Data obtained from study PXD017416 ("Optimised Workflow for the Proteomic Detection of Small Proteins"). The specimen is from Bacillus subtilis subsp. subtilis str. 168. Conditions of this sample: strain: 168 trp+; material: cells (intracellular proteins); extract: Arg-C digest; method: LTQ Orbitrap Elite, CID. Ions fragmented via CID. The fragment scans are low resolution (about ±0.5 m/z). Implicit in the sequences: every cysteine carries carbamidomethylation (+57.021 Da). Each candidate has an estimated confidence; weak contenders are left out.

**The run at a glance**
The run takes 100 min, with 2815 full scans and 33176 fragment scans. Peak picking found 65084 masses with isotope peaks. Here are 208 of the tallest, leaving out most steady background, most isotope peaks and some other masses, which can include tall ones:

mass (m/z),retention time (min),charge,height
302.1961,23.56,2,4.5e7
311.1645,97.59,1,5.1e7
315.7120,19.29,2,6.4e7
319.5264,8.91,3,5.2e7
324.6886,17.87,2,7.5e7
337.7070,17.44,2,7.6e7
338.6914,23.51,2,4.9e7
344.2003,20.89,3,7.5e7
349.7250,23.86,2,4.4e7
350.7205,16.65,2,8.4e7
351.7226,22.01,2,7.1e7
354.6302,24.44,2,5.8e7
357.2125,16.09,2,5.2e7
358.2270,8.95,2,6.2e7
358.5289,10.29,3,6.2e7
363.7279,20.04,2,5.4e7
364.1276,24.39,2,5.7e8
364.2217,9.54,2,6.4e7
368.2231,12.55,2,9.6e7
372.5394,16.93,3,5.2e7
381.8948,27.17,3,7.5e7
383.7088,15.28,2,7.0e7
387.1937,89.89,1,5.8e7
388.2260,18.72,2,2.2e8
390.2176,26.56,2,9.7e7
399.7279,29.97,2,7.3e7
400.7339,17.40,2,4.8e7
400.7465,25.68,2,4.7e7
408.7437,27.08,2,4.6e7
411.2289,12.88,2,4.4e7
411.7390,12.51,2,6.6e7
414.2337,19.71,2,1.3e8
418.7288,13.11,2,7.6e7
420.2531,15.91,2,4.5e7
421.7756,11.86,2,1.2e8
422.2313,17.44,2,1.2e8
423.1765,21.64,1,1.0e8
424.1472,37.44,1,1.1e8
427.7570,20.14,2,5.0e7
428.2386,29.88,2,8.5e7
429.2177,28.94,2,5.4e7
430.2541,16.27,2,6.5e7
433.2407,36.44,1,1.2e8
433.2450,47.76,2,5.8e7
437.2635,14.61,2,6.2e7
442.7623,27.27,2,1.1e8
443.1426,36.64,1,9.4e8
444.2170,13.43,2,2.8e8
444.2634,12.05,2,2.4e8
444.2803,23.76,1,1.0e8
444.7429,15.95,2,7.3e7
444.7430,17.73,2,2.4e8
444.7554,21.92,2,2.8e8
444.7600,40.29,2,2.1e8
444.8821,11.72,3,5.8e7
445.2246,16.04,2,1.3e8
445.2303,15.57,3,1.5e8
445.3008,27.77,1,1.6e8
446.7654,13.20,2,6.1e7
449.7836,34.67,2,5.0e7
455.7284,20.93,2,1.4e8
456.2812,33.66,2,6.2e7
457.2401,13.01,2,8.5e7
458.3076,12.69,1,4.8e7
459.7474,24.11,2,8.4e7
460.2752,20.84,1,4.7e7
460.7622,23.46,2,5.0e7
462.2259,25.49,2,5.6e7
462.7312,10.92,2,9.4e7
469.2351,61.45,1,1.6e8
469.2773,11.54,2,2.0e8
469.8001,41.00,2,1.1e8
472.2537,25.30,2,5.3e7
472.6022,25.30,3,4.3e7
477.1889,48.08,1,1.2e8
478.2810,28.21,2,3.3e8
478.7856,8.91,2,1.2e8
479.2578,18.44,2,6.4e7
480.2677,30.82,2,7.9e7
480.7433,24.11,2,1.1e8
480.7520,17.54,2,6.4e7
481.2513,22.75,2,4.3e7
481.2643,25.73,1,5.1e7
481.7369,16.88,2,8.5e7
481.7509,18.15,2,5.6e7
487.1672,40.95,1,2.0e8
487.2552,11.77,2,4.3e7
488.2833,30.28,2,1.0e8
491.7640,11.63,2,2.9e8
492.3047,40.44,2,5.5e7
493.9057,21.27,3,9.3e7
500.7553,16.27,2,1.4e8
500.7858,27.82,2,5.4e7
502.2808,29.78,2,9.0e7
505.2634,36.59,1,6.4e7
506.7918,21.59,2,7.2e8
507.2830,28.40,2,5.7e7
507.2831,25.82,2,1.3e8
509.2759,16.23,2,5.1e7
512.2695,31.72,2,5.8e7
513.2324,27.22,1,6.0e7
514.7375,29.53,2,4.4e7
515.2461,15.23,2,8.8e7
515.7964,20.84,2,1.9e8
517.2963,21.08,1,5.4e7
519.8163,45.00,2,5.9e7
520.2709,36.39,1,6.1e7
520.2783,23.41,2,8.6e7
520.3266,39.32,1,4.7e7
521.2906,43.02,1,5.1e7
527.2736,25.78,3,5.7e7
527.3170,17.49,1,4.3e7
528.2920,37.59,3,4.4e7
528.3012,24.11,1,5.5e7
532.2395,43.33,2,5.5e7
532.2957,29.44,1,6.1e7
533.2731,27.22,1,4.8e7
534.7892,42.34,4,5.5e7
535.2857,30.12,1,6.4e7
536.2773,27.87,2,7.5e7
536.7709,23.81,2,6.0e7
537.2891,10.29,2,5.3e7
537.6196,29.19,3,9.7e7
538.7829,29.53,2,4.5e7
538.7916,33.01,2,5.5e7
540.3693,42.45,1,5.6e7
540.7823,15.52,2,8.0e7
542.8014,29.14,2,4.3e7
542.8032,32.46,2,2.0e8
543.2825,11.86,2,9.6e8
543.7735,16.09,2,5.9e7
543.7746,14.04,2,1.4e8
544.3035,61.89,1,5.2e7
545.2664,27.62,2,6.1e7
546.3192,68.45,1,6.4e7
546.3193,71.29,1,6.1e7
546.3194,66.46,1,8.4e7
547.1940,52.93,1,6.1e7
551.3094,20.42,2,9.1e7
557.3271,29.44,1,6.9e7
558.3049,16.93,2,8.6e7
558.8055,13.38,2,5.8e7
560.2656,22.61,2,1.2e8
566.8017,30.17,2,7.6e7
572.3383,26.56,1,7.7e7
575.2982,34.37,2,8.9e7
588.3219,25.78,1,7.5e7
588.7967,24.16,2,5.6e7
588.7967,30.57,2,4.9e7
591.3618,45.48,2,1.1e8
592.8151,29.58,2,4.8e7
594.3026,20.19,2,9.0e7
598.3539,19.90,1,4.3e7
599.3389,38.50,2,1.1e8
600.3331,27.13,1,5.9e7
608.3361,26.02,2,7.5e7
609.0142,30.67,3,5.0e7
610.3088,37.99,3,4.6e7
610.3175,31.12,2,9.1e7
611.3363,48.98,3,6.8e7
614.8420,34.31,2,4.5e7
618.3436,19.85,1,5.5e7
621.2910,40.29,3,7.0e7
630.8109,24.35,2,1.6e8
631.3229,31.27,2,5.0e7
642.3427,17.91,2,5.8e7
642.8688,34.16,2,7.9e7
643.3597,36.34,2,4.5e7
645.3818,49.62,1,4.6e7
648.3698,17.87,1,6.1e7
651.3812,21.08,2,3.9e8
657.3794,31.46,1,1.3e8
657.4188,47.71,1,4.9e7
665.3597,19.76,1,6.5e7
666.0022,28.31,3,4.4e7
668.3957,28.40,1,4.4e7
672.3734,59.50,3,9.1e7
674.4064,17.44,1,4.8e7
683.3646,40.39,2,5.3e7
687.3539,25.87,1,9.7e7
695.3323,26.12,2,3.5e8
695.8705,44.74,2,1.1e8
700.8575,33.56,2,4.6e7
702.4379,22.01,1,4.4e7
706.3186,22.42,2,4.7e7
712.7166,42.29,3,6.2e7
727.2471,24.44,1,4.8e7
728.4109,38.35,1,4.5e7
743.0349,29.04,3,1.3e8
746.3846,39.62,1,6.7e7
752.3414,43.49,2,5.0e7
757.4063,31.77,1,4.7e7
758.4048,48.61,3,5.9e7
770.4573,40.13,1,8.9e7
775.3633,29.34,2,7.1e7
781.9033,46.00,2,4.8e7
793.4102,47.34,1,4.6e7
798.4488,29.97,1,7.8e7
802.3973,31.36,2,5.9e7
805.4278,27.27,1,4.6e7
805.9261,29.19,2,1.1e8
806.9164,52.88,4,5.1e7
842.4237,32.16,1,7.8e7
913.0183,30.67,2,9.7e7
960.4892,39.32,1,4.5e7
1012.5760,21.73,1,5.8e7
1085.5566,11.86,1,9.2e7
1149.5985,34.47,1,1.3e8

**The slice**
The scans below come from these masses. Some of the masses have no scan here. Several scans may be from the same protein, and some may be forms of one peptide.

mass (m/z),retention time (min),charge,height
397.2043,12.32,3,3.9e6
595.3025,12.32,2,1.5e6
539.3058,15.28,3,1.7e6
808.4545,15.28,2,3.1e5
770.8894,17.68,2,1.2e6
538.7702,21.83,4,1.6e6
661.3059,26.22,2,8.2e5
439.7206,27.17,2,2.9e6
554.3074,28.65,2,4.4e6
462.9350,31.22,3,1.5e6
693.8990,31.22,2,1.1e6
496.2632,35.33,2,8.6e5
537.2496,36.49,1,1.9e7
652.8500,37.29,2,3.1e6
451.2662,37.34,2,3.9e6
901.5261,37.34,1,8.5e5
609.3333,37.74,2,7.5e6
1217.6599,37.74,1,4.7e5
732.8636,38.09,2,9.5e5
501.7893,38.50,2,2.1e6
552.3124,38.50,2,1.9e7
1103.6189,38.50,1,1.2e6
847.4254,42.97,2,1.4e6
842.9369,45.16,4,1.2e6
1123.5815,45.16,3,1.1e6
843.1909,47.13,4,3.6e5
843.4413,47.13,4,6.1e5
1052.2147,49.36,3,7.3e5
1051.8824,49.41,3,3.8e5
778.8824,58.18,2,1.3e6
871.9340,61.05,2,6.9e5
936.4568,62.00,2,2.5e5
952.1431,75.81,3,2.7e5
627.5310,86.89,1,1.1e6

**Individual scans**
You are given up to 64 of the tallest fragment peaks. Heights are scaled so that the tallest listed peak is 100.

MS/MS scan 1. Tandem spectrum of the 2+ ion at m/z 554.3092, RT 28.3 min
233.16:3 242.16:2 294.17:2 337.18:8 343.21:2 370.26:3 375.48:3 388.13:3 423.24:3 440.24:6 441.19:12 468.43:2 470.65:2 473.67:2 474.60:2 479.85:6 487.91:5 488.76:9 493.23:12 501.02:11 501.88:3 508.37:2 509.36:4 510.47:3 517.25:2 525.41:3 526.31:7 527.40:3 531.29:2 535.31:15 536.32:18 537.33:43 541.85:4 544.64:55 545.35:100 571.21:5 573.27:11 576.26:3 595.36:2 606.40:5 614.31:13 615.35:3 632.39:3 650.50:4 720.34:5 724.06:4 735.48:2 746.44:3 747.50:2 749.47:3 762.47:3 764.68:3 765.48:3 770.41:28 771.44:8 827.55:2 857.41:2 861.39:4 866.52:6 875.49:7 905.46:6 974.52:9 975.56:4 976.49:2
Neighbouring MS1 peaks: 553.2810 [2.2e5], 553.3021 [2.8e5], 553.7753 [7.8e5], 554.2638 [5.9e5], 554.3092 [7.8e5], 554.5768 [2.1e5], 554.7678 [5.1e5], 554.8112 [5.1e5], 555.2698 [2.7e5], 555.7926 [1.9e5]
Likeliest peptide: QLTDIPPAPR (99%)
Source protein: Chaperone protein DnaK (dnaK, P17820)
Labelled peaks: 242.16 b2, 423.24 y4-NH3, 441.19 b4-NH3, 537.33 y5, 545.35 p-H2O 2+, 571.21 b5, 866.52 y8

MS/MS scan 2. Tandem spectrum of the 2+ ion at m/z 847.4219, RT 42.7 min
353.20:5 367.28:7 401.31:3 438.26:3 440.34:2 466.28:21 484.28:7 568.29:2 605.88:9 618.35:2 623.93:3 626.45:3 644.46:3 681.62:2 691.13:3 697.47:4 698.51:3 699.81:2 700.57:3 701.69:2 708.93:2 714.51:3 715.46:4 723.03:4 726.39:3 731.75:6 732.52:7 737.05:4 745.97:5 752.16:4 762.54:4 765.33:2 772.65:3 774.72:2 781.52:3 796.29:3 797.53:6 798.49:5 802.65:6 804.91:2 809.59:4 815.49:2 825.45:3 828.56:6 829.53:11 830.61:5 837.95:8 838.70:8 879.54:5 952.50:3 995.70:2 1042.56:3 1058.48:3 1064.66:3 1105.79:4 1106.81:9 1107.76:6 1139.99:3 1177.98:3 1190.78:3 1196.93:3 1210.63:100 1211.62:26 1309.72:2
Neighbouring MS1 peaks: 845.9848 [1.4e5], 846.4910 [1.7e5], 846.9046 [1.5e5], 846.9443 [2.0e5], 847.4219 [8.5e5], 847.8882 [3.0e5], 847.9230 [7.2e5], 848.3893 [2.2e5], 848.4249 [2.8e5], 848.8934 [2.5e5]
Likeliest peptide: AVITVPAYFNDAERQ (99%)
Source protein: Chaperone protein DnaK (dnaK, P17820)
Labelled peaks: 367.28 b4-H2O, 466.28 b5-H2O, 484.28 b5, 605.88 y10 2+, 618.35 y5, 715.46 y6-NH3, 732.52 y6, 797.53 b8-H2O, 815.49 b8, 838.70 p-H2O 2+, 879.54 y7, 1042.56 y8, 1210.63 y10, 1211.62 y10 iso1, 1309.72 y11

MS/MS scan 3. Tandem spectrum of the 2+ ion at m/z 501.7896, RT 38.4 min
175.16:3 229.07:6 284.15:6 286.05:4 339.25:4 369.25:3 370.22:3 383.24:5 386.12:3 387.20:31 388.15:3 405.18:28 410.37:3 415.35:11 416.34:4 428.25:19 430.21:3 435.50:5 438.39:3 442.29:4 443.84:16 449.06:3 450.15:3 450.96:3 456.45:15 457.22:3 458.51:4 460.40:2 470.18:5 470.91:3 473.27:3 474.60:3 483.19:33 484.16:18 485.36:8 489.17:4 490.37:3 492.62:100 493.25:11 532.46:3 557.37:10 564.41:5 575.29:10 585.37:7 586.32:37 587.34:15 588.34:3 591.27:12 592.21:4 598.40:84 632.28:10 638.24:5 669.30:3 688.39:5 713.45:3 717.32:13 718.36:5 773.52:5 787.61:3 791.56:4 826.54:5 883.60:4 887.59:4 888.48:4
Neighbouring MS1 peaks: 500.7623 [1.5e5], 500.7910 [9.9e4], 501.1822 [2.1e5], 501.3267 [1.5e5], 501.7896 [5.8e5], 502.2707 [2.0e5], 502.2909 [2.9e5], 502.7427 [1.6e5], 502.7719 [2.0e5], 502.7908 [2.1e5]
Likeliest peptide: SKVIGIDLGT (99%)
Source protein: Chaperone protein DnaK (dnaK, P17820)
Labelled peaks: 387.20 y4-H2O, 405.18 y4, 410.37 b4-H2O, 428.25 b4, 492.62 p-H2O 2+, 557.37 y6-H2O, 575.29 y6, 598.40 b6, 688.39 y7, 713.45 b7, 826.54 b8, 883.60 b9

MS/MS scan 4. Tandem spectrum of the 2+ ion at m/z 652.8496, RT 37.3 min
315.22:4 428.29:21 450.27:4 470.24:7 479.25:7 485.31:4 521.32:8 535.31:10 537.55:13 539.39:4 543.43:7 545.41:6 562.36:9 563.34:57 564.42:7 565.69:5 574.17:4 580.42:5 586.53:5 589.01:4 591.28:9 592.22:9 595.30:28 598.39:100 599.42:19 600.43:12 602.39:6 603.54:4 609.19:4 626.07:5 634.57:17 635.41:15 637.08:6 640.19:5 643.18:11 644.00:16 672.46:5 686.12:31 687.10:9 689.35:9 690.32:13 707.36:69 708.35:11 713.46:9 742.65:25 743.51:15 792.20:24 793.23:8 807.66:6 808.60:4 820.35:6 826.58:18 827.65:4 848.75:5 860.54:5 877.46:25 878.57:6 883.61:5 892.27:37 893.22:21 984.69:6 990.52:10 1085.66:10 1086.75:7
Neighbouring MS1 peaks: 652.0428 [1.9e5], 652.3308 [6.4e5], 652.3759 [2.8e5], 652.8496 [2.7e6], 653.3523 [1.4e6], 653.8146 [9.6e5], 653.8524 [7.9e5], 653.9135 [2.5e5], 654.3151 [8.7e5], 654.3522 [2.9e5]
Compared with scan 3, the neutral mass is about 302.12 Da heavier. The peaks in common include that scan's b4, b6, b7, b8 and b9. Moved by the same mass: that scan's y4 to 707.36 (y7 here), y6 to 877.46 (y9 here), y7 to 990.52 (y10 here).
Likeliest peptide: SKVIGIDLGTTNS (99%)
Source protein: Chaperone protein DnaK (dnaK, P17820)
Labelled peaks: 315.22 b3, 428.29 b4, 479.25 y5, 485.31 b5, 580.42 b6-H2O, 592.22 y6, 598.39 b6, 599.42 b6 iso1, 644.00 p-H2O 2+, 689.35 y7-H2O, 690.32 y7-NH3, 707.36 y7, 708.35 y7 iso1, 713.46 b7, 820.35 y8, 826.58 b8, 827.65 b8 iso1, 877.46 y9, 878.57 y9 iso1, 883.61 b9, 984.69 b10, 990.52 y10, 1085.66 b11, 1086.75 b11 iso1

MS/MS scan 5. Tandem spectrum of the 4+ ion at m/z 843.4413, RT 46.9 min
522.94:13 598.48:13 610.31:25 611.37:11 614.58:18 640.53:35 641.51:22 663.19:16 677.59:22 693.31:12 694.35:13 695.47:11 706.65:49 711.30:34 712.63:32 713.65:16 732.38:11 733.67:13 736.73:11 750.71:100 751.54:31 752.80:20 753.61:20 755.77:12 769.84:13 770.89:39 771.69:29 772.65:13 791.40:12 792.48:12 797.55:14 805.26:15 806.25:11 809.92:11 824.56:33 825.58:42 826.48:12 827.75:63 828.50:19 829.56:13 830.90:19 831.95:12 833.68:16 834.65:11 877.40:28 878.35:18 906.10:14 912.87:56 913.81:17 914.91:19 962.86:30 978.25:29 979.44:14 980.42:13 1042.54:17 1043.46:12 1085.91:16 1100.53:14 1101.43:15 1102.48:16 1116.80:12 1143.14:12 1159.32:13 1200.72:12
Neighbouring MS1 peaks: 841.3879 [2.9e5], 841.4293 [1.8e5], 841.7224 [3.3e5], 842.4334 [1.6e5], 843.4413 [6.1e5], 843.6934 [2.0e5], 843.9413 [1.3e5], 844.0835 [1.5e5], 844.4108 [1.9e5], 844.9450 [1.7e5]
Likeliest peptide: SKVIGIDLGTTNSCVAVLEGGEPKVIAN(+0.98)AEGNR isolated at M+1 (85%); none of these (15%)
Source protein: Chaperone protein DnaK (dnaK, P17820)
Labelled peaks: 598.48 b6, 732.38 y7, 827.75 y16 2+, 877.40 y17 2+, 912.87 y18 2+, 914.91 b18 2+, 962.86 y19 2+ or y28 3+, 1042.54 y20 2+, 1143.14 y22 2+

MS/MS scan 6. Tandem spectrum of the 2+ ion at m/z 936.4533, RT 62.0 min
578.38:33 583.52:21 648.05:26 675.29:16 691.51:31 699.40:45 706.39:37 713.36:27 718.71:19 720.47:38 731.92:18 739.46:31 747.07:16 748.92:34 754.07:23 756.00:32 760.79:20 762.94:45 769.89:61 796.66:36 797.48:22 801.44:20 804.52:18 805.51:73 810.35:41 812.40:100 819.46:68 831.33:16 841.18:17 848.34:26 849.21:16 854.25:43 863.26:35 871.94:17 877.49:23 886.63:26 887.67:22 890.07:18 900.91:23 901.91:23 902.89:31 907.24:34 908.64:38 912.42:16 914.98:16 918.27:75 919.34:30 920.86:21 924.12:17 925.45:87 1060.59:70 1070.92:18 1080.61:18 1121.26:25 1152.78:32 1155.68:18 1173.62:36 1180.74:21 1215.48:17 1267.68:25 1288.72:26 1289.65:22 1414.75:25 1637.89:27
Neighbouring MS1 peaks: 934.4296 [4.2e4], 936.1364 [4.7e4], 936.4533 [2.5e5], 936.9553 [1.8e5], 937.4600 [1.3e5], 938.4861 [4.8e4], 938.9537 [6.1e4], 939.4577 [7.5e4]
Likeliest peptide: LGGDDFDQVIIDHLVSE (99%)
Source protein: Chaperone protein DnaK (dnaK, P17820)
Labelled peaks: 699.40 y6, 720.47 b7, 769.89 b14 2+, 812.40 y7, 819.46 b15 2+, 831.33 b8-NH3, 848.34 b8, 849.21 b8 iso1, 863.26 b16 2+, 925.45 y8, 1060.59 b10, 1152.78 y10, 1155.68 b11-H2O, 1173.62 b11, 1267.68 y11, 1288.72 b12, 1289.65 b12 iso1, 1414.75 y12, 1637.89 b15

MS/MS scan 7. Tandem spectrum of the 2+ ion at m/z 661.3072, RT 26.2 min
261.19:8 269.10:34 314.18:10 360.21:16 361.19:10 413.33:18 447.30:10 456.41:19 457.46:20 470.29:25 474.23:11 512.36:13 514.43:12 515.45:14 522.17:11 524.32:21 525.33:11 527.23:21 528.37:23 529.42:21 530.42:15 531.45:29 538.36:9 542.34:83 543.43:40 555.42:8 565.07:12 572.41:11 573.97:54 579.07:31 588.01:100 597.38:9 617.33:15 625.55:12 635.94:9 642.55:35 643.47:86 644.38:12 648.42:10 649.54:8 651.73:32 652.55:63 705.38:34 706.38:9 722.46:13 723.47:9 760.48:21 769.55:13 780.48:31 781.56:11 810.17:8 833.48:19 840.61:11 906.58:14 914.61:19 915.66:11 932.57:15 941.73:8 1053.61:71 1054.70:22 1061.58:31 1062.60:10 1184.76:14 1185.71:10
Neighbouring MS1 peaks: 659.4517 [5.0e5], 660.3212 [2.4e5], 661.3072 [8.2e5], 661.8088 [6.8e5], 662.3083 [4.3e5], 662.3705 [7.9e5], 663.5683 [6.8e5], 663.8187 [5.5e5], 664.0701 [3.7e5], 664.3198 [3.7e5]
Likeliest peptide: HMGTDYKVEIE (99%)
Source protein: Chaperone protein DnaK (dnaK, P17820)
Labelled peaks: 261.19 y2, 269.10 b2, 524.32 b5-H2O, 542.34 b5, 543.43 b5 iso1, 588.01 b10 2+, 617.33 y5, 652.55 p-H2O 2+, 705.38 b6, 706.38 b6 iso1, 780.48 y6, 781.56 y6 iso1, 833.48 b7, 914.61 b8-H2O, 915.66 b8-H2O iso1, 932.57 b8, 1053.61 y9, 1054.70 y9 iso1, 1061.58 b9, 1062.60 b9 iso1, 1184.76 y10, 1185.71 y10 iso1

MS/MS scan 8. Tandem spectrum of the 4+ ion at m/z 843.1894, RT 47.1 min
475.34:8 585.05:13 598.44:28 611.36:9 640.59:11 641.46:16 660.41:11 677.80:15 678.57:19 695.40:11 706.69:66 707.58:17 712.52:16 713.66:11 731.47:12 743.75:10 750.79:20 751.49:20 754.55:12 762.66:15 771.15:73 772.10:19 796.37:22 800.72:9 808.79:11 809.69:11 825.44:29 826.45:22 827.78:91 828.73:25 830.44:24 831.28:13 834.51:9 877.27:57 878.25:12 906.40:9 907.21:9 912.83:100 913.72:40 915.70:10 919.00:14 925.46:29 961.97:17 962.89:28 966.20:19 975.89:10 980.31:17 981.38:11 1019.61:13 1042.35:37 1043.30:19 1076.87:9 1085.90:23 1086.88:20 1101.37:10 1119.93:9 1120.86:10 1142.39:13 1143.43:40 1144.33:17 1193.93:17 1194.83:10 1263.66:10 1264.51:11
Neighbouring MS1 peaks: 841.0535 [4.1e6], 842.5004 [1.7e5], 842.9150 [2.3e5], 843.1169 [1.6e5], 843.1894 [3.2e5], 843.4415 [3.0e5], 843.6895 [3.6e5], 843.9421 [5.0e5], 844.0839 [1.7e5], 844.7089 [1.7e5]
Likeliest peptide: SKVIGIDLGTTN(+0.98)SCVAVLEGGEPKVIANAEGNR (50%); SKVIGIDLGTTNSCVAVLEGGEPKVIANAEGNR isolated at M+1 (20%); none of these (30%)
Either deamidation, or the instrument picked a heavier isotope.
Source protein: Chaperone protein DnaK (dnaK, P17820), if the peptide is right
Labelled peaks (best match): 475.34 y4, 585.05 y11 2+ or y17 3+, 598.44 b6, 660.41 y6, 695.40 b7-H2O or y20 3+, 706.69 y14 2+, 731.47 y7, 771.15 y15 2+, 827.78 y16 2+, 877.27 y17 2+, 912.83 y18 2+, 915.70 b18 2+, 961.97 y19 2+, 980.31 b19 2+, 1042.35 y20 2+, 1085.90 y21 2+ or b11, 1143.43 y22 2+, 1193.93 y23 2+, 1263.66 b25 2+ or y25-H2O 2+

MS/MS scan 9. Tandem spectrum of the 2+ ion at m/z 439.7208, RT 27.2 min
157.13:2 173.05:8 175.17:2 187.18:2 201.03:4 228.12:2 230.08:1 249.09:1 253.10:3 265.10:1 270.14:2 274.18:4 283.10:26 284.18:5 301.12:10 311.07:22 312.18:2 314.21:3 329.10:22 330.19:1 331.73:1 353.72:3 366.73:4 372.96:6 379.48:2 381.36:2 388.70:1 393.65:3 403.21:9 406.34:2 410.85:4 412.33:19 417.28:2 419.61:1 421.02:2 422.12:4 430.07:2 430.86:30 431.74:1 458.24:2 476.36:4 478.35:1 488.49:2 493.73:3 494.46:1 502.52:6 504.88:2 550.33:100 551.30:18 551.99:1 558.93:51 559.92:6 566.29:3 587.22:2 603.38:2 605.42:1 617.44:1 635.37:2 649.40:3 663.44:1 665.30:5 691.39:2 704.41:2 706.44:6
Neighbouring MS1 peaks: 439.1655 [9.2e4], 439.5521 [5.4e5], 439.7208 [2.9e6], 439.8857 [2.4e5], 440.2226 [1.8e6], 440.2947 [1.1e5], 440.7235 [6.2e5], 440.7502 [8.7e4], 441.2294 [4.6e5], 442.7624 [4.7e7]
Likeliest peptide: GDGVFEVR (99%)
Source protein: Chaperone protein DnaK (dnaK, P17820)
Labelled peaks: 157.13 y1-H2O, 173.05 b2, 274.18 y2, 301.12 a4, 311.07 b4-H2O, 329.10 b4, 353.72 y6 2+, 403.21 y3, 430.86 p-H2O 2+, 458.24 b5-H2O, 476.36 b5, 550.33 y4, 551.30 y4 iso1, 649.40 y5, 704.41 b7, 706.44 y6

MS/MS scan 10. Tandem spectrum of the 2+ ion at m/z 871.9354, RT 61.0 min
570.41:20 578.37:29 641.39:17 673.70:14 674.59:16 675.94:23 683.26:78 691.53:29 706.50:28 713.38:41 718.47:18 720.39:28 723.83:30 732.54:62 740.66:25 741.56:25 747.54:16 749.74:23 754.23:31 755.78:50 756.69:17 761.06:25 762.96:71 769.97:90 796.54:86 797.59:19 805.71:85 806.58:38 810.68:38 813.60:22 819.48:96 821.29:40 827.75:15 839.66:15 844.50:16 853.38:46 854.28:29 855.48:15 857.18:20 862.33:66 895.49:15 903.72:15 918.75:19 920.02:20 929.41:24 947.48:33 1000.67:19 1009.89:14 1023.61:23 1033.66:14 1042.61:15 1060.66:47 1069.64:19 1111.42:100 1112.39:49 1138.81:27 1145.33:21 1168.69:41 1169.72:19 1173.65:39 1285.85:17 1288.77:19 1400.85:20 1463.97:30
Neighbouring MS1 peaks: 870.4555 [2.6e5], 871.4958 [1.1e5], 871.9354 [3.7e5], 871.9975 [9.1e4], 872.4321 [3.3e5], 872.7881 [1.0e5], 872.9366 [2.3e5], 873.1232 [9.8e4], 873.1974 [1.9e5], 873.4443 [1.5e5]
Relative to scan 6, the neutral mass is about 129.04 Da lighter. The peaks in common include that scan's b7, b10, b11, b12, b14 2+ and b15 2+. Moved by the same mass: that scan's y6 to 570.41 (y5 here), y8 to 796.54 (y7 here), y10 to 1023.61 (y9 here), y11 to 1138.81 (y10 here), y12 to 1285.85 (y11 here).
Likeliest peptide: LGGDDFDQVIIDHLVS (99%)
Source protein: Chaperone protein DnaK (dnaK, P17820)
Labelled peaks: 570.41 y5, 713.38 b13 2+, 720.39 b7, 769.97 b14 2+, 796.54 y7, 797.59 y7 iso1, 819.48 b15 2+, 895.49 y8, 929.41 b9-H2O, 947.48 b9, 1023.61 y9, 1042.61 b10-H2O, 1060.66 b10, 1138.81 y10, 1173.65 b11, 1285.85 y11, 1288.77 b12, 1400.85 y12

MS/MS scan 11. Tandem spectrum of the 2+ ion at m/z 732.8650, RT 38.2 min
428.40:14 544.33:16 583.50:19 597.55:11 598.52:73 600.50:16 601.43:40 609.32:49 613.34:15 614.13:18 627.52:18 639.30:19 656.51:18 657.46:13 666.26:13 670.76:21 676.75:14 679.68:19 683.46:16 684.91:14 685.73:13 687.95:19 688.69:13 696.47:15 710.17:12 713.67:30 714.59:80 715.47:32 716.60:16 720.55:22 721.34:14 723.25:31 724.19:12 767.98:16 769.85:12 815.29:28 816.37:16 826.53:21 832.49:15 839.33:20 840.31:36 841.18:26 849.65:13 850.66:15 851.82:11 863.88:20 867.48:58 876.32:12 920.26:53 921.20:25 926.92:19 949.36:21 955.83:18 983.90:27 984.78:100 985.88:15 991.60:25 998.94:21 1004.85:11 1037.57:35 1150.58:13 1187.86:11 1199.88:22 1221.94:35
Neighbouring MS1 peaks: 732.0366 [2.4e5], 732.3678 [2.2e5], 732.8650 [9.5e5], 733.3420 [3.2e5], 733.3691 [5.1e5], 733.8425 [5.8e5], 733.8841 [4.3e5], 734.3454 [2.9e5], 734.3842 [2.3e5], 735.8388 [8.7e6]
Relative to scan 4, the neutral mass is about 160.03 Da heavier. Shared peaks include that scan's b4, b6, b7, b8 and b10. Moved by the same mass: that scan's y5 to 639.30 (y6 here), y7 to 867.48 (y8 here), y9 to 1037.57 (y10 here), y10 to 1150.58 (y11 here).
Likeliest peptide: SKVIGIDLGTTNSC (95%)
Source protein: Chaperone protein DnaK (dnaK, P17820)
Labelled peaks: 428.40 b4, 598.52 b6, 639.30 y6, 696.47 b7-NH3, 713.67 b7, 826.53 b8, 867.48 y8, 984.78 b10, 985.88 b10 iso1, 1037.57 y10, 1150.58 y11, 1199.88 b12

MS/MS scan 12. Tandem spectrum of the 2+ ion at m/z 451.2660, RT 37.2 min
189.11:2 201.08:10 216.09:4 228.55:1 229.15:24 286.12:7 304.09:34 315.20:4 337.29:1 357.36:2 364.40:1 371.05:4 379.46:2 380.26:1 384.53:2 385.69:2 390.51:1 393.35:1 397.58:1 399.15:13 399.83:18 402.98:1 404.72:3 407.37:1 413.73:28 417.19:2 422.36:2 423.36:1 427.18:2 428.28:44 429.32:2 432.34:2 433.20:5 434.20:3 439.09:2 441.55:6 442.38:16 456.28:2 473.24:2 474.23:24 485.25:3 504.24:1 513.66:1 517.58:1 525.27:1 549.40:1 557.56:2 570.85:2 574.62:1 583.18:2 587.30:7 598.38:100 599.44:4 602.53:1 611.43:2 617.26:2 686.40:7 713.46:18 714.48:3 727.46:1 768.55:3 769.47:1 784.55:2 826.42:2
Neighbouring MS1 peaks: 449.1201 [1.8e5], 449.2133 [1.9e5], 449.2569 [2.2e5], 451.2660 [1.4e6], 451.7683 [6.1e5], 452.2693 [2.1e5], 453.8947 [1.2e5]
Relative to scan 3, this peptide measures about 101.05 Da lighter. Recurring here: that scan's b4, b6 and b7. Shifted by that mass: that scan's y4 to 304.09 (y3 here), y6 to 474.23 (y5 here), y7 to 587.30 (y6 here).
Likeliest peptide: SKVIGIDLG (90%)
Source protein: Chaperone protein DnaK (dnaK, P17820)
Labelled peaks: 216.09 b2, 286.12 y3-H2O, 304.09 y3, 315.20 b3, 399.15 y4-H2O or y8-H2O 2+, 413.73 b8 2+, 428.28 b4, 429.32 b4 iso1, 442.38 p-H2O 2+, 474.23 y5, 485.25 b5, 587.30 y6, 598.38 b6, 599.44 b6 iso1, 686.40 y7, 713.46 b7, 714.48 b7 iso1

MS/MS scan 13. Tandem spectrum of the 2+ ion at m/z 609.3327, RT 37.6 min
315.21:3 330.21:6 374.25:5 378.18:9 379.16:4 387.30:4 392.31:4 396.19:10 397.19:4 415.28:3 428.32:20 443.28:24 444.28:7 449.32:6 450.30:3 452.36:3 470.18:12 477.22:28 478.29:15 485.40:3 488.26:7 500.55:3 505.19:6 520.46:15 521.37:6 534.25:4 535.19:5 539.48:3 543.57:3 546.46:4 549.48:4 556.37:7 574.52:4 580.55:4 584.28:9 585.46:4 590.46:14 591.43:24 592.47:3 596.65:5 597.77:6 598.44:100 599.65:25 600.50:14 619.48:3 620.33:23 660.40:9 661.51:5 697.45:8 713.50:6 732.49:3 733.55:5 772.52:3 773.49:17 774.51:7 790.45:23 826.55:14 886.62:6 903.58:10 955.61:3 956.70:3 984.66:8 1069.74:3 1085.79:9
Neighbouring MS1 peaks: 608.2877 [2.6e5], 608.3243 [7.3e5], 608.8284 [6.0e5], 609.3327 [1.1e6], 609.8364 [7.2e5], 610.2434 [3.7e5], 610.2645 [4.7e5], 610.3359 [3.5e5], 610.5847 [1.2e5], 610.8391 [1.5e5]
Against scan 4, this peptide measures about 87.03 Da lighter. Shared peaks include scan 4's b3, b4, b5, b6, b7, b8 and b11. Shifted by that mass: that scan's y5 to 392.31 (y4 here), y6 to 505.19 (y5 here), y7 to 620.33 (y6 here), y8 to 733.55 (y7 here), y9 to 790.45 (y8 here).
Likeliest peptide: SKVIGIDLGTTN (90%)
Source protein: Chaperone protein DnaK (dnaK, P17820)
Labelled peaks: 315.21 b3, 374.25 y4-H2O, 392.31 y4, 428.32 b4, 485.40 b5, 488.26 y5-NH3, 505.19 y5, 598.44 b6, 620.33 y6, 713.50 b7, 733.55 y7, 772.52 y8-H2O, 773.49 y8-NH3, 774.51 y8-NH3 iso1, 790.45 y8, 826.55 b8, 903.58 y9, 1085.79 b11

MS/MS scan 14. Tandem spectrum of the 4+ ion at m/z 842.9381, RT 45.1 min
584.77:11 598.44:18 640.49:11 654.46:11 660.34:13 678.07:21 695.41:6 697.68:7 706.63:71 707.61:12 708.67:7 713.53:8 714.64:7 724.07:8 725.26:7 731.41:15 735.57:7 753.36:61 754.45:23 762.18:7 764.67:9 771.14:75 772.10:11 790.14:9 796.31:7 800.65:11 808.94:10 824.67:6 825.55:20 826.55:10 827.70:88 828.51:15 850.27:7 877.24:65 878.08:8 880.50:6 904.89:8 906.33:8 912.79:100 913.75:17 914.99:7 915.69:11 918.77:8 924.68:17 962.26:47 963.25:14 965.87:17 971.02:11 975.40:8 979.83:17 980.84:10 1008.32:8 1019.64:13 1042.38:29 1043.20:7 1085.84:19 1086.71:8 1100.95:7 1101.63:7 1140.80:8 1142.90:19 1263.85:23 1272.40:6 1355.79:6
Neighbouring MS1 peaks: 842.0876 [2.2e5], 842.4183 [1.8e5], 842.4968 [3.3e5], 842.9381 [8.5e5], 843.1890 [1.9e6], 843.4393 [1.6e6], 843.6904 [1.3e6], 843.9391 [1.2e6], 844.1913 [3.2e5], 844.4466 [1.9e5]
Likeliest peptide: SKVIGIDLGTTNSCVAVLEGGEPKVIANAEGNR (99%)
Source protein: Chaperone protein DnaK (dnaK, P17820)
Labelled peaks: 598.44 b6, 660.34 y6, 678.07 y13 2+, 706.63 y14 2+, 713.53 b7, 724.07 b14 2+ or y21 3+, 731.41 y7, 771.14 y15 2+, 808.94 b16 2+, 827.70 y16 2+, 877.24 y17 2+, 912.79 y18 2+, 924.68 y27 3+, 962.26 y19 2+, 965.87 b29 3+, 979.83 b19 2+, 1008.32 b20 2+, 1042.38 y20 2+, 1085.84 y21 2+ or b11, 1140.80 b23-H2O 2+, 1142.90 y22 2+, 1272.40 y25 2+

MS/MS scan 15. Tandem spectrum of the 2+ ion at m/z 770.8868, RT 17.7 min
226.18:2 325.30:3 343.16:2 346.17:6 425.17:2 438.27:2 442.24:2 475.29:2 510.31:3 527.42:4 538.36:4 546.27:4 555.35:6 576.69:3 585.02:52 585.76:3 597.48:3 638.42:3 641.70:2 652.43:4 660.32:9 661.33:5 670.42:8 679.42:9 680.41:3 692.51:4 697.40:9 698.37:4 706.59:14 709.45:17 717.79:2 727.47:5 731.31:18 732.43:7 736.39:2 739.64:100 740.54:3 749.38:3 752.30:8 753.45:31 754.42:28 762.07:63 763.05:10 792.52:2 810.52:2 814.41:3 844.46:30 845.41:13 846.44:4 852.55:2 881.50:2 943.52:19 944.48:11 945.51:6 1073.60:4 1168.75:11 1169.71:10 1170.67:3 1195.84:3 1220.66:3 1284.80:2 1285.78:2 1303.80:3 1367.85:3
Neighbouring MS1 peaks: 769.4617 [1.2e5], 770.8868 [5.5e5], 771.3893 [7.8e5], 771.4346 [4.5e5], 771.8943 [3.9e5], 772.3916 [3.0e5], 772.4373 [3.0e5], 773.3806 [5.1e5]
Against scan 14, this peptide measures about 1827.96 Da lighter. Recurring here: scan 14's y6, y7 and y14 2+.
Likeliest peptide: EGGEPKVIANAEGNR (99%)
Source protein: Chaperone protein DnaK (dnaK, P17820)
Labelled peaks: 226.18 b3-H2O, 346.17 y3, 442.24 a5, 475.29 y4, 546.27 y5, 585.02 y11 2+, 660.32 y6, 679.42 b7-H2O, 697.40 b7, 698.37 b7 iso1, 706.59 y14 2+, 731.31 y7, 732.43 y7 iso1, 762.07 p-H2O 2+, 792.52 b8-H2O, 810.52 b8, 844.46 y8, 845.41 y8 iso1, 881.50 b9, 943.52 y9, 944.48 y9 iso1, 1168.75 y11, 1169.71 y11 iso1

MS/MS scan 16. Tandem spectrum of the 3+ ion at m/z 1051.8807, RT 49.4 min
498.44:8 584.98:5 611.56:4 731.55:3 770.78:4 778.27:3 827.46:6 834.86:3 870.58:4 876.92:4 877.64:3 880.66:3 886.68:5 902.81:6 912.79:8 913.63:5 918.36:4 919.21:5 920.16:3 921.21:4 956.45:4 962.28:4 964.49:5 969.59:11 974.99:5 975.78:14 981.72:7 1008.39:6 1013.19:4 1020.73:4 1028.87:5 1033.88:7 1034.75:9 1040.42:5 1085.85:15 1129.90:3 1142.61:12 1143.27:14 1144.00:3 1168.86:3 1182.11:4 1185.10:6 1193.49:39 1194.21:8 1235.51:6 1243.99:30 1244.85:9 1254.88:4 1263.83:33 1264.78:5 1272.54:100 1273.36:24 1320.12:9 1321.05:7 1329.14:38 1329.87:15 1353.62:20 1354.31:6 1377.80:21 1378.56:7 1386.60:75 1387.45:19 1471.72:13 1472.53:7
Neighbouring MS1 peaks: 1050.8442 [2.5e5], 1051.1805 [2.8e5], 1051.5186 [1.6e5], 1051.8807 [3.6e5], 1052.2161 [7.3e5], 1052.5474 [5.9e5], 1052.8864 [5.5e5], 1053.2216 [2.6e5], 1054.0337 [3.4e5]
Compared with scan 14, this peptide measures about 215.10 Da lighter. The peaks in common include scan 14's y17 2+, y18 2+, y22 2+ and y25 2+. Shifted by that mass: that scan's b7 to 498.44 (b5 here).
Likeliest peptide: VIGIDLGTTNSCVAVLEGGEPKVIANAEGNR (99%)
Source protein: Chaperone protein DnaK (dnaK, P17820)
Labelled peaks: 498.44 b5, 611.56 b6, 870.58 b9, 876.92 y17 2+, 912.79 y18 2+, 1085.85 y21 2+, 1142.61 y22 2+, 1193.49 y23 2+, 1243.99 y24 2+, 1272.54 y25 2+, 1320.12 y26-NH3 2+ or y26-H2O 2+, 1329.14 y26 2+, 1386.60 y27 2+, 1471.72 y29 2+

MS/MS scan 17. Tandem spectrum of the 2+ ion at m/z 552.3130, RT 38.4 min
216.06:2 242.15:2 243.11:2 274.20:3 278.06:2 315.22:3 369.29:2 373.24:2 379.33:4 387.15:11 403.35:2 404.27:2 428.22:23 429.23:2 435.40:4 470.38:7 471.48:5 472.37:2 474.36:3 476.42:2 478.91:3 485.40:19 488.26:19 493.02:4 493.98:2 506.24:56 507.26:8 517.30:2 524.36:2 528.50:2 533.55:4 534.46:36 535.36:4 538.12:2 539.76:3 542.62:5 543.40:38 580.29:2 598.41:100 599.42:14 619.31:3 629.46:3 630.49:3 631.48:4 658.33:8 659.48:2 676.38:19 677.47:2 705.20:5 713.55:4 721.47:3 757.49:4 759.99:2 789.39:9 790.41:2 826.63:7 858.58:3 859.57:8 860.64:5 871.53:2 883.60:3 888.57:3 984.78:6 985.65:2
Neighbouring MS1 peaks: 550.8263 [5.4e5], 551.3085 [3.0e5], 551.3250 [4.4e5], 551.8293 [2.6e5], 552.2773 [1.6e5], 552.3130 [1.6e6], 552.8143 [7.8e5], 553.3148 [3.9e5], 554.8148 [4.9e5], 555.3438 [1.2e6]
Compared with scan 3, the neutral mass is about 101.05 Da heavier. The two peak together, so the shorter may have broken off the longer in the ion source. Shared peaks include scan 3's b4, b6, b7, b8 and b9. Shifted by that mass: that scan's y4 to 506.24 (y5 here), y6 to 676.38 (y7 here), y7 to 789.39 (y8 here).
Likeliest peptide: SKVIGIDLGTT (99%)
Source protein: Chaperone protein DnaK (dnaK, P17820)
Labelled peaks: 216.06 b2, 315.22 b3, 428.22 b4, 429.23 b4 iso1, 485.40 b5, 488.26 y5-H2O, 506.24 y5, 507.26 y5 iso1, 543.40 p-H2O 2+, 598.41 b6, 599.42 b6 iso1, 619.31 y6, 658.33 y7-H2O, 659.48 y7-H2O iso1, 676.38 y7, 677.47 y7 iso1, 713.55 b7, 789.39 y8, 790.41 y8 iso1, 826.63 b8, 883.60 b9, 888.57 y9, 984.78 b10, 985.65 b10 iso1

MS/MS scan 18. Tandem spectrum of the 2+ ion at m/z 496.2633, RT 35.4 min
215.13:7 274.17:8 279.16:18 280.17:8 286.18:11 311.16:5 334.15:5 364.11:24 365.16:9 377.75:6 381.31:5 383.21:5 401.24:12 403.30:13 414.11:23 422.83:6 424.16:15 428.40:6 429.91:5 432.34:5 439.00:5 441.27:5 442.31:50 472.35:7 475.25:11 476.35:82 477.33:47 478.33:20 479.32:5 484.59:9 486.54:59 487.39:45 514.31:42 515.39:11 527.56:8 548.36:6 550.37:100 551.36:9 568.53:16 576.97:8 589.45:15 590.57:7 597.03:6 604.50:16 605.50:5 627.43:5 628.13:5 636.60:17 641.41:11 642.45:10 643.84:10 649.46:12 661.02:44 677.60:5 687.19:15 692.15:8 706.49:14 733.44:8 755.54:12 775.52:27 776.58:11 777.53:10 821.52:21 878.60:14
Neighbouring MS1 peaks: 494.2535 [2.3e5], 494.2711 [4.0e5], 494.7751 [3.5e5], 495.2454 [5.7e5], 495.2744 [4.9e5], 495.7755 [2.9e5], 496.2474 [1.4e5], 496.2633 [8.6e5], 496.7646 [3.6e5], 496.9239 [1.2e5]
Relative to scan 9, this peptide measures about 113.09 Da heavier. Shared peaks include scan 9's y2, y3, y4, y5 and y6. Moved by the same mass: that scan's b2 to 286.18 (b3 here), b4 to 442.31 (b5 here), b5 to 589.45 (b6 here).
Likeliest peptide: LGDGVFEVR (99%)
Source protein: Chaperone protein DnaK (dnaK, P17820)
Labelled peaks: 274.17 y2, 286.18 b3, 403.30 y3, 442.31 b5, 550.37 y4, 551.36 y4 iso1, 589.45 b6, 590.57 b6 iso1, 649.46 y5, 706.49 y6, 821.52 y7, 878.60 y8

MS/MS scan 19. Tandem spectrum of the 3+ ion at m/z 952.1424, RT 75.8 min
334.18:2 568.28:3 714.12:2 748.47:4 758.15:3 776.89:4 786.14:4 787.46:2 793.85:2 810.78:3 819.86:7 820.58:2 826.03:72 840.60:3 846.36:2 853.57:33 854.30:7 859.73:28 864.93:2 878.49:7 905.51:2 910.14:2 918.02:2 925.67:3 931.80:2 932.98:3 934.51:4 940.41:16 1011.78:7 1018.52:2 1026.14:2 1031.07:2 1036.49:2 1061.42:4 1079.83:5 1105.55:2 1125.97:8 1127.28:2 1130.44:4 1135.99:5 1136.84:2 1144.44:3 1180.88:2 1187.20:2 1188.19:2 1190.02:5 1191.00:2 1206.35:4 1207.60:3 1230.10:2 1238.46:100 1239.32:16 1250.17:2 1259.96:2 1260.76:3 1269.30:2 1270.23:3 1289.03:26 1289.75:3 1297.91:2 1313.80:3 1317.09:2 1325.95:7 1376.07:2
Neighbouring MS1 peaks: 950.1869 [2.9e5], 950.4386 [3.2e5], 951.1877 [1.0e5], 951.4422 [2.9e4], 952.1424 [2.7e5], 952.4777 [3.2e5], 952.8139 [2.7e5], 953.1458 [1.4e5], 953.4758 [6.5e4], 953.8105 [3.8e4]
Likeliest peptide: DYTPQEVSAIILQHLKSYAESYLGE (99%)
Source protein: Chaperone protein DnaK (dnaK, P17820)
Labelled peaks: 568.28 y5, 826.03 y22 3+, 853.57 y23-H2O 3+, 859.73 y23 3+, 1011.78 y18 2+, 1079.83 b19 2+, 1238.46 y22 2+, 1269.30 b22 2+, 1289.03 y23 2+, 1325.95 b23 2+

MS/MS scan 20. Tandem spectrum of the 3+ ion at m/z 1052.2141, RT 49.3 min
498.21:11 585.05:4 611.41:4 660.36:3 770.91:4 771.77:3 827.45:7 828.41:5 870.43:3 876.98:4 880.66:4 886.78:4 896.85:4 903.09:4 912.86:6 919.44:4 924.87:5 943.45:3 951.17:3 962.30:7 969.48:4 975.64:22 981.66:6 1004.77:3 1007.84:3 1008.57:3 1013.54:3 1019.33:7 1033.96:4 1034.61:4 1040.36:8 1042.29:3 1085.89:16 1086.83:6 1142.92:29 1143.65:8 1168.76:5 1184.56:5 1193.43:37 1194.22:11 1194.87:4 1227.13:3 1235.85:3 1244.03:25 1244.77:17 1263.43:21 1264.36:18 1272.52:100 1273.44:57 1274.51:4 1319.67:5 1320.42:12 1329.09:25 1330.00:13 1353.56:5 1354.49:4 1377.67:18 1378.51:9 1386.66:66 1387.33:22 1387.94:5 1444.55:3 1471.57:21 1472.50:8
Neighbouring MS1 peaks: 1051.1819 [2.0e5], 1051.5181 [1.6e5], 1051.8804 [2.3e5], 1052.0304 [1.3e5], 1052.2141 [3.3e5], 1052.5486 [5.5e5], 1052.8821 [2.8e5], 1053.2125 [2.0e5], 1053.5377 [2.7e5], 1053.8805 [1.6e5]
Compared with scan 16, the neutral mass is about 1.00 Da heavier. Recurring here: scan 16's y21 2+, y22 2+, y23 2+, y24 2+, y25 2+, y26 2+, y27 2+ and y29 2+.
Likeliest peptide: VIGIDLGTTN(+0.98)SCVAVLEGGEPKVIANAEGNR (85%); none of these (15%)
Source protein: Chaperone protein DnaK (dnaK, P17820)
Labelled peaks: 498.21 b5, 611.41 b6, 660.36 y6, 770.91 y15 2+, 870.43 b9, 876.98 y17 2+, 943.45 y9, 975.64 y29-H2O 3+, 1085.89 y21 2+, 1142.92 y22 2+, 1168.76 y11, 1193.43 y23 2+, 1244.03 y24 2+, 1272.52 y25 2+, 1320.42 y26-H2O 2+, 1329.09 y26 2+, 1377.67 y27-H2O 2+, 1386.66 y27 2+, 1471.57 y29 2+

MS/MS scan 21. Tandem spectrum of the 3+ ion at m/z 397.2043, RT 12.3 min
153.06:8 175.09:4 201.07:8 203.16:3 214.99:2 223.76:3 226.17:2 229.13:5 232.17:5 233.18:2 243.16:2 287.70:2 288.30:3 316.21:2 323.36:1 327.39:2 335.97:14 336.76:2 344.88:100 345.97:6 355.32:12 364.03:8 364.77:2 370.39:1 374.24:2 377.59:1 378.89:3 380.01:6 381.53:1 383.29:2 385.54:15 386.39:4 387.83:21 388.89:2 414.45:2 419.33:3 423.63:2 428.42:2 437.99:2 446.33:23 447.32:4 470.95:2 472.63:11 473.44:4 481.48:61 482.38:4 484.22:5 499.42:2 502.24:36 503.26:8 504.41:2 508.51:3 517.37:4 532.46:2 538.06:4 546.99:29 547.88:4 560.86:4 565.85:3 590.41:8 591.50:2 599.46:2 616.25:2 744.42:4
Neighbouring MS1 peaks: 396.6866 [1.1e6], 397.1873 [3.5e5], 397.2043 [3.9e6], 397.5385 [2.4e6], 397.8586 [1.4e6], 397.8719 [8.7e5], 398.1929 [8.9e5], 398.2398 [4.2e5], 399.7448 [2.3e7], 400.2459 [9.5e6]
Likeliest peptide: PMSADNKTLGR (99%)
Source protein: Chaperone protein DnaK (dnaK, P17820)
Labelled peaks: 175.09 y1, 201.07 a2, 229.13 b2, 232.17 y2, 287.70 y5 2+, 335.97 y6-H2O 2+, 344.88 y6 2+, 364.03 b7-H2O 2+ or b7-NH3 2+, 446.33 y4, 447.32 y4 iso1, 481.48 y9 2+, 484.22 b5-H2O, 502.24 b5, 503.26 b5 iso1, 546.99 y10 2+, 616.25 b6, 744.42 b7

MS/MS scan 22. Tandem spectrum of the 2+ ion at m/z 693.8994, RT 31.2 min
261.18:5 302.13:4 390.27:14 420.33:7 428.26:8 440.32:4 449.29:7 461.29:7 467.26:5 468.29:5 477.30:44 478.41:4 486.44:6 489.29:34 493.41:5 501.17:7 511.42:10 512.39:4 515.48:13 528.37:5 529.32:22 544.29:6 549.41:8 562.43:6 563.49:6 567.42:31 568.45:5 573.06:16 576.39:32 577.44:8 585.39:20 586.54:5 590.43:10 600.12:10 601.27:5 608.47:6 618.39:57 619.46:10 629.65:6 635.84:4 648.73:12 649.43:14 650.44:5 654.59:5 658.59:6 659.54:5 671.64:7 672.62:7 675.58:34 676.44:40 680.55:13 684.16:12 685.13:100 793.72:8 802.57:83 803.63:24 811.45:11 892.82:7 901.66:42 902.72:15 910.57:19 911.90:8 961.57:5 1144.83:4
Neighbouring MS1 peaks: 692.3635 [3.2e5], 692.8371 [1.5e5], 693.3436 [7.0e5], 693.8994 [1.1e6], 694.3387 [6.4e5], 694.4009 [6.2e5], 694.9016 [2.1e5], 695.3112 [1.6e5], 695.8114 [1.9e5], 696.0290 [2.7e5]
Likeliest peptide: EIDKVILVGGSTR (99%)
Source protein: Chaperone protein DnaK (dnaK, P17820)
Labelled peaks: 420.33 y4, 468.29 b4-H2O, 477.30 y5, 478.41 y5 iso1, 486.44 b4, 515.48 y10 2+, 567.42 b5-H2O, 573.06 y11 2+, 576.39 y6, 577.44 y6 iso1, 585.39 b5, 586.54 b5 iso1, 680.55 b6-H2O, 685.13 p-H2O 2+, 802.57 y8, 803.63 y8 iso1, 811.45 b7, 901.66 y9, 902.72 y9 iso1, 910.57 b8, 1144.83 y11

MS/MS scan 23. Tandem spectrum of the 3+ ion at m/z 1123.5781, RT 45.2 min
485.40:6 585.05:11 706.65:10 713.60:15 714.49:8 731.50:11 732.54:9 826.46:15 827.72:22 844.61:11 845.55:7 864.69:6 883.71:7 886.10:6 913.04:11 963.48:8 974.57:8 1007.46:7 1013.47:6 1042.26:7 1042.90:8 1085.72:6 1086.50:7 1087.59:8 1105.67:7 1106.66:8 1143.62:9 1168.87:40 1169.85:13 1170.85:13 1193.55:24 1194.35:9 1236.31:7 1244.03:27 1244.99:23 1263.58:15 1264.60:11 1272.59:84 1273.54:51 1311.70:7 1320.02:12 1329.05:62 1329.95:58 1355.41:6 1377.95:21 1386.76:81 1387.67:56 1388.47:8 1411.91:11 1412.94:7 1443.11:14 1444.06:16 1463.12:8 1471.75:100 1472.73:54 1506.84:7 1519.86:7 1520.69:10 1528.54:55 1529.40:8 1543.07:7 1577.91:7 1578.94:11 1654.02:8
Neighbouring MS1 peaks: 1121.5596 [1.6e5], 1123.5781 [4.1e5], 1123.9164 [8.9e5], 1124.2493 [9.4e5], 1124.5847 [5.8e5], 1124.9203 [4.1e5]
Same neutral mass as scan 14, in a different charge state and at about the same time. Shared peaks include that scan's b7, y7, y14 2+, y16 2+, y20 2+ and y25 2+.
Likeliest peptide: SKVIGIDLGTTNSCVAVLEGGEPKVIANAEGNR (90%)
Source protein: Chaperone protein DnaK (dnaK, P17820)
Labelled peaks: 485.40 b5, 706.65 y14 2+, 713.60 b7, 714.49 b7 iso1, 731.50 y7, 826.46 b8 or y8-H2O, 827.72 y16 2+, 844.61 y8, 845.55 y8 iso1, 883.71 b9, 1042.26 y20 2+, 1168.87 y11, 1169.85 y11 iso1, 1193.55 y23 2+, 1244.03 y24 2+, 1272.59 y25 2+, 1320.02 b26 2+ or y26-H2O 2+, 1329.05 y26 2+, 1355.41 b27 2+, 1411.91 y14, 1412.94 y14 iso1, 1443.11 y28 2+, 1654.02 y16

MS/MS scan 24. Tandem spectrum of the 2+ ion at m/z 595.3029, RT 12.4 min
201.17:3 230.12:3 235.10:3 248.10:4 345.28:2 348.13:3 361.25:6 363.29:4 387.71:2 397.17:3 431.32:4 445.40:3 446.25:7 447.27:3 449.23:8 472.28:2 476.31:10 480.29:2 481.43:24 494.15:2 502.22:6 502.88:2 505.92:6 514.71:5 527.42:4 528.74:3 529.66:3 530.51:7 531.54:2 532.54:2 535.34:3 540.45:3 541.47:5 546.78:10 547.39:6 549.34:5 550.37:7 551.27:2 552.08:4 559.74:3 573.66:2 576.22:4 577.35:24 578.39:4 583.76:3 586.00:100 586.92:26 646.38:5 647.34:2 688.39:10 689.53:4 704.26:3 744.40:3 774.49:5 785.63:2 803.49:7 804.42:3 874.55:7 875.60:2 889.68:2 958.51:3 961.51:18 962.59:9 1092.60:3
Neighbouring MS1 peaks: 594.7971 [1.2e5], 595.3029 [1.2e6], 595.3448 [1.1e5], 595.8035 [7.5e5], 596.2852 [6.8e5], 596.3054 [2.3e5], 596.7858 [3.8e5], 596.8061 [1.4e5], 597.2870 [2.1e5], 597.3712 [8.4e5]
Same neutral mass as scan 21, in a different charge state and at about the same time. The peaks in common include that scan's b5, b7, y4, y9 2+ and y10 2+.
Likeliest peptide: PMSADNKTLGR (99%)
Source protein: Chaperone protein DnaK (dnaK, P17820)
Labelled peaks: 201.17 a2, 345.28 y3, 446.25 y4, 481.43 y9 2+, 502.22 b5, 546.78 y10 2+, 586.00 p-H2O 2+, 688.39 y6, 689.53 y6 iso1, 744.40 b7, 803.49 y7, 804.42 y7 iso1, 874.55 y8, 875.60 y8 iso1, 958.51 b9, 961.51 y9, 962.59 y9 iso1, 1092.60 y10

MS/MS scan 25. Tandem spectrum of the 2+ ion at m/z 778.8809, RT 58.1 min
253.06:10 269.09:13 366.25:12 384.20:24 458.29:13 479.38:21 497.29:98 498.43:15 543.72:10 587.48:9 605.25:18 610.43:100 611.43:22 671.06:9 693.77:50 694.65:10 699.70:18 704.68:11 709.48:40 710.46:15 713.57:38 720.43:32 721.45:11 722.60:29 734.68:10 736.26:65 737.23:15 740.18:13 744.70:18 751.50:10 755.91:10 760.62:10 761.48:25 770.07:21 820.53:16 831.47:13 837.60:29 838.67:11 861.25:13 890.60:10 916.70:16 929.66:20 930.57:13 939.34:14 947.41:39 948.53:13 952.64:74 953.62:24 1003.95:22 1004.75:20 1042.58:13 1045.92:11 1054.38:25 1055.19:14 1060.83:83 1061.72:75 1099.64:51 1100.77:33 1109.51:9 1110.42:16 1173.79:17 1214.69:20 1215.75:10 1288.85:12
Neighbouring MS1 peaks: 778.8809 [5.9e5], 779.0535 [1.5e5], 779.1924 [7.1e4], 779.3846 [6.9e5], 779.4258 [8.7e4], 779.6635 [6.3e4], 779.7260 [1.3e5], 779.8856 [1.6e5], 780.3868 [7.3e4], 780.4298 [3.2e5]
Compared with scan 10, this peptide measures about 186.11 Da lighter. The peaks in common include that scan's b7, b9, b11 and b12. Moved by the same mass: that scan's y5 to 384.20 (y3 here), y7 to 610.43 (y5 here), y8 to 709.48 (y6 here), y9 to 837.60 (y7 here), y10 to 952.64 (y8 here).
Likeliest peptide: LGGDDFDQVIIDHL (99%)
Source protein: Chaperone protein DnaK (dnaK, P17820)
Labelled peaks: 269.09 y2, 366.25 y3-H2O, 384.20 y3, 458.29 b5, 479.38 y4-H2O, 497.29 y4, 498.43 y4 iso1, 605.25 b6, 610.43 y5, 611.43 y5 iso1, 693.77 y12 2+, 709.48 y6, 710.46 y6 iso1, 713.57 b13 2+ or y13-H2O 2+, 720.43 b7, 721.45 b7 iso1, 722.60 y13 2+, 770.07 p-H2O 2+, 831.47 b8-NH3, 837.60 y7, 838.67 y7 iso1, 947.41 b9, 948.53 b9 iso1, 952.64 y8, 953.62 y8 iso1, 1042.58 b10-H2O, 1099.64 y9, 1100.77 y9 iso1, 1173.79 b11, 1214.69 y10, 1215.75 y10 iso1, 1288.85 b12

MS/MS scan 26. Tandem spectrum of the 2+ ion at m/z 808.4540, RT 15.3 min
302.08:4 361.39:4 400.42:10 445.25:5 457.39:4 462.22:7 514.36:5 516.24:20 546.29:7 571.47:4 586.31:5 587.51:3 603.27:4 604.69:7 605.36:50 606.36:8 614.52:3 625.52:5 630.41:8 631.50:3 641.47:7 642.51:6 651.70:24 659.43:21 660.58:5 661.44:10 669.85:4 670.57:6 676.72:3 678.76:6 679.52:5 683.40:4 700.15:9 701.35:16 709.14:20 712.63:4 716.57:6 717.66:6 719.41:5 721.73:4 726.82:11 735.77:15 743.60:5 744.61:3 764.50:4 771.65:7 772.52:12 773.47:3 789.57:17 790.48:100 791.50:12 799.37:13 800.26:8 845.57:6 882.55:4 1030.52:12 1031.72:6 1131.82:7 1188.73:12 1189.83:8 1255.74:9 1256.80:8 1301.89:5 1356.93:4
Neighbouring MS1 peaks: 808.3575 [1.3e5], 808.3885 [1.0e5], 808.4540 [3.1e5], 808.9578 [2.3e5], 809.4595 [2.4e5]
Likeliest peptide: AKDLGTGKEQNITIK (99%)
Source protein: Chaperone protein DnaK (dnaK, P17820)
Labelled peaks: 361.39 y3, 400.42 a4, 516.24 y9 2+, 571.47 y5-NH3, 586.31 b6, 625.52 b7-H2O, 651.70 y12 2+, 700.15 y13-H2O 2+, 709.14 y13 2+, 716.57 y6, 735.77 b14 2+, 743.60 a8, 771.65 b8, 799.37 p-H2O 2+, 845.57 y7, 882.55 b9-H2O, 1030.52 y9, 1131.82 y10, 1188.73 y11, 1189.83 y11 iso1, 1255.74 b12, 1256.80 b12 iso1, 1301.89 y12, 1356.93 b13

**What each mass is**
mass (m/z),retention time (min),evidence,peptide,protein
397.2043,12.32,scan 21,PMSADNKTLGR,dnaK
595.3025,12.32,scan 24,PMSADNKTLGR,dnaK
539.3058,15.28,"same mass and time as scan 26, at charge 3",AKDLGTGKEQNITIK,dnaK
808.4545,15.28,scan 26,AKDLGTGKEQNITIK,dnaK
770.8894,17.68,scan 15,EGGEPKVIANAEGNR,dnaK
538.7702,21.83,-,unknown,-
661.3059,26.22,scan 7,HMGTDYKVEIE,dnaK
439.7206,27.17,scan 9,GDGVFEVR,dnaK
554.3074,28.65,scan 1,QLTDIPPAPR,dnaK
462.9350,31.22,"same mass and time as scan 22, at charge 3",EIDKVILVGGSTR,dnaK
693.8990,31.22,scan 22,EIDKVILVGGSTR,dnaK
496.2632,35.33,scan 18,LGDGVFEVR,dnaK
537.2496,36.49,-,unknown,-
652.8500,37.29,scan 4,SKVIGIDLGTTNS,dnaK
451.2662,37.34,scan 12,SKVIGIDLG,dnaK
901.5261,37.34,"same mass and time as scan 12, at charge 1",SKVIGIDLG,dnaK
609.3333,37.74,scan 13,SKVIGIDLGTTN,dnaK
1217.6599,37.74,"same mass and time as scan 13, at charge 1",SKVIGIDLGTTN,dnaK
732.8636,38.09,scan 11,SKVIGIDLGTTNSC,dnaK
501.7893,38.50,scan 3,SKVIGIDLGT,dnaK
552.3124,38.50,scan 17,SKVIGIDLGTT,dnaK
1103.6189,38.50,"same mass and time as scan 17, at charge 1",SKVIGIDLGTT,dnaK
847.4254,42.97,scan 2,AVITVPAYFNDAERQ,dnaK
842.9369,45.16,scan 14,SKVIGIDLGTTNSCVAVLEGGEPKVIANAEGNR,dnaK
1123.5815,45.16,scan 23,SKVIGIDLGTTNSCVAVLEGGEPKVIANAEGNR,dnaK
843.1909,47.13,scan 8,SKVIGIDLGTTN(+0.98)SCVAVLEGGEPKVIANAEGNR (uncertain),"dnaK, if the peptide is right"
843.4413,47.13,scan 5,SKVIGIDLGTTNSCVAVLEGGEPKVIAN(+0.98)AEGNR isolated at M+1,dnaK
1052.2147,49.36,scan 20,VIGIDLGTTN(+0.98)SCVAVLEGGEPKVIANAEGNR,dnaK
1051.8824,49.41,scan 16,VIGIDLGTTNSCVAVLEGGEPKVIANAEGNR,dnaK
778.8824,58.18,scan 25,LGGDDFDQVIIDHL,dnaK
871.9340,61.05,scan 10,LGGDDFDQVIIDHLVS,dnaK
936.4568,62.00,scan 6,LGGDDFDQVIIDHLVSE,dnaK
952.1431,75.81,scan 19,DYTPQEVSAIILQHLKSYAESYLGE,dnaK
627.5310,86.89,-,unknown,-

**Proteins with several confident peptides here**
- Scans 1, 2, 3, 4, 5, 6, 7, 9, 10, 11, 12, 13, 14, 15, 16, 17, 18, 19, 20, 21, 22, 23, 24, 25 and 26: 21 peptides of Chaperone protein DnaK (dnaK, P17820). These scans cover residues 2-34, 70-80, 83-107, 112-126, 181-189, 197-213, 303-315, 416-426, 428-437 and 458-472 of its 611 residues. Scan 8 may belong here too.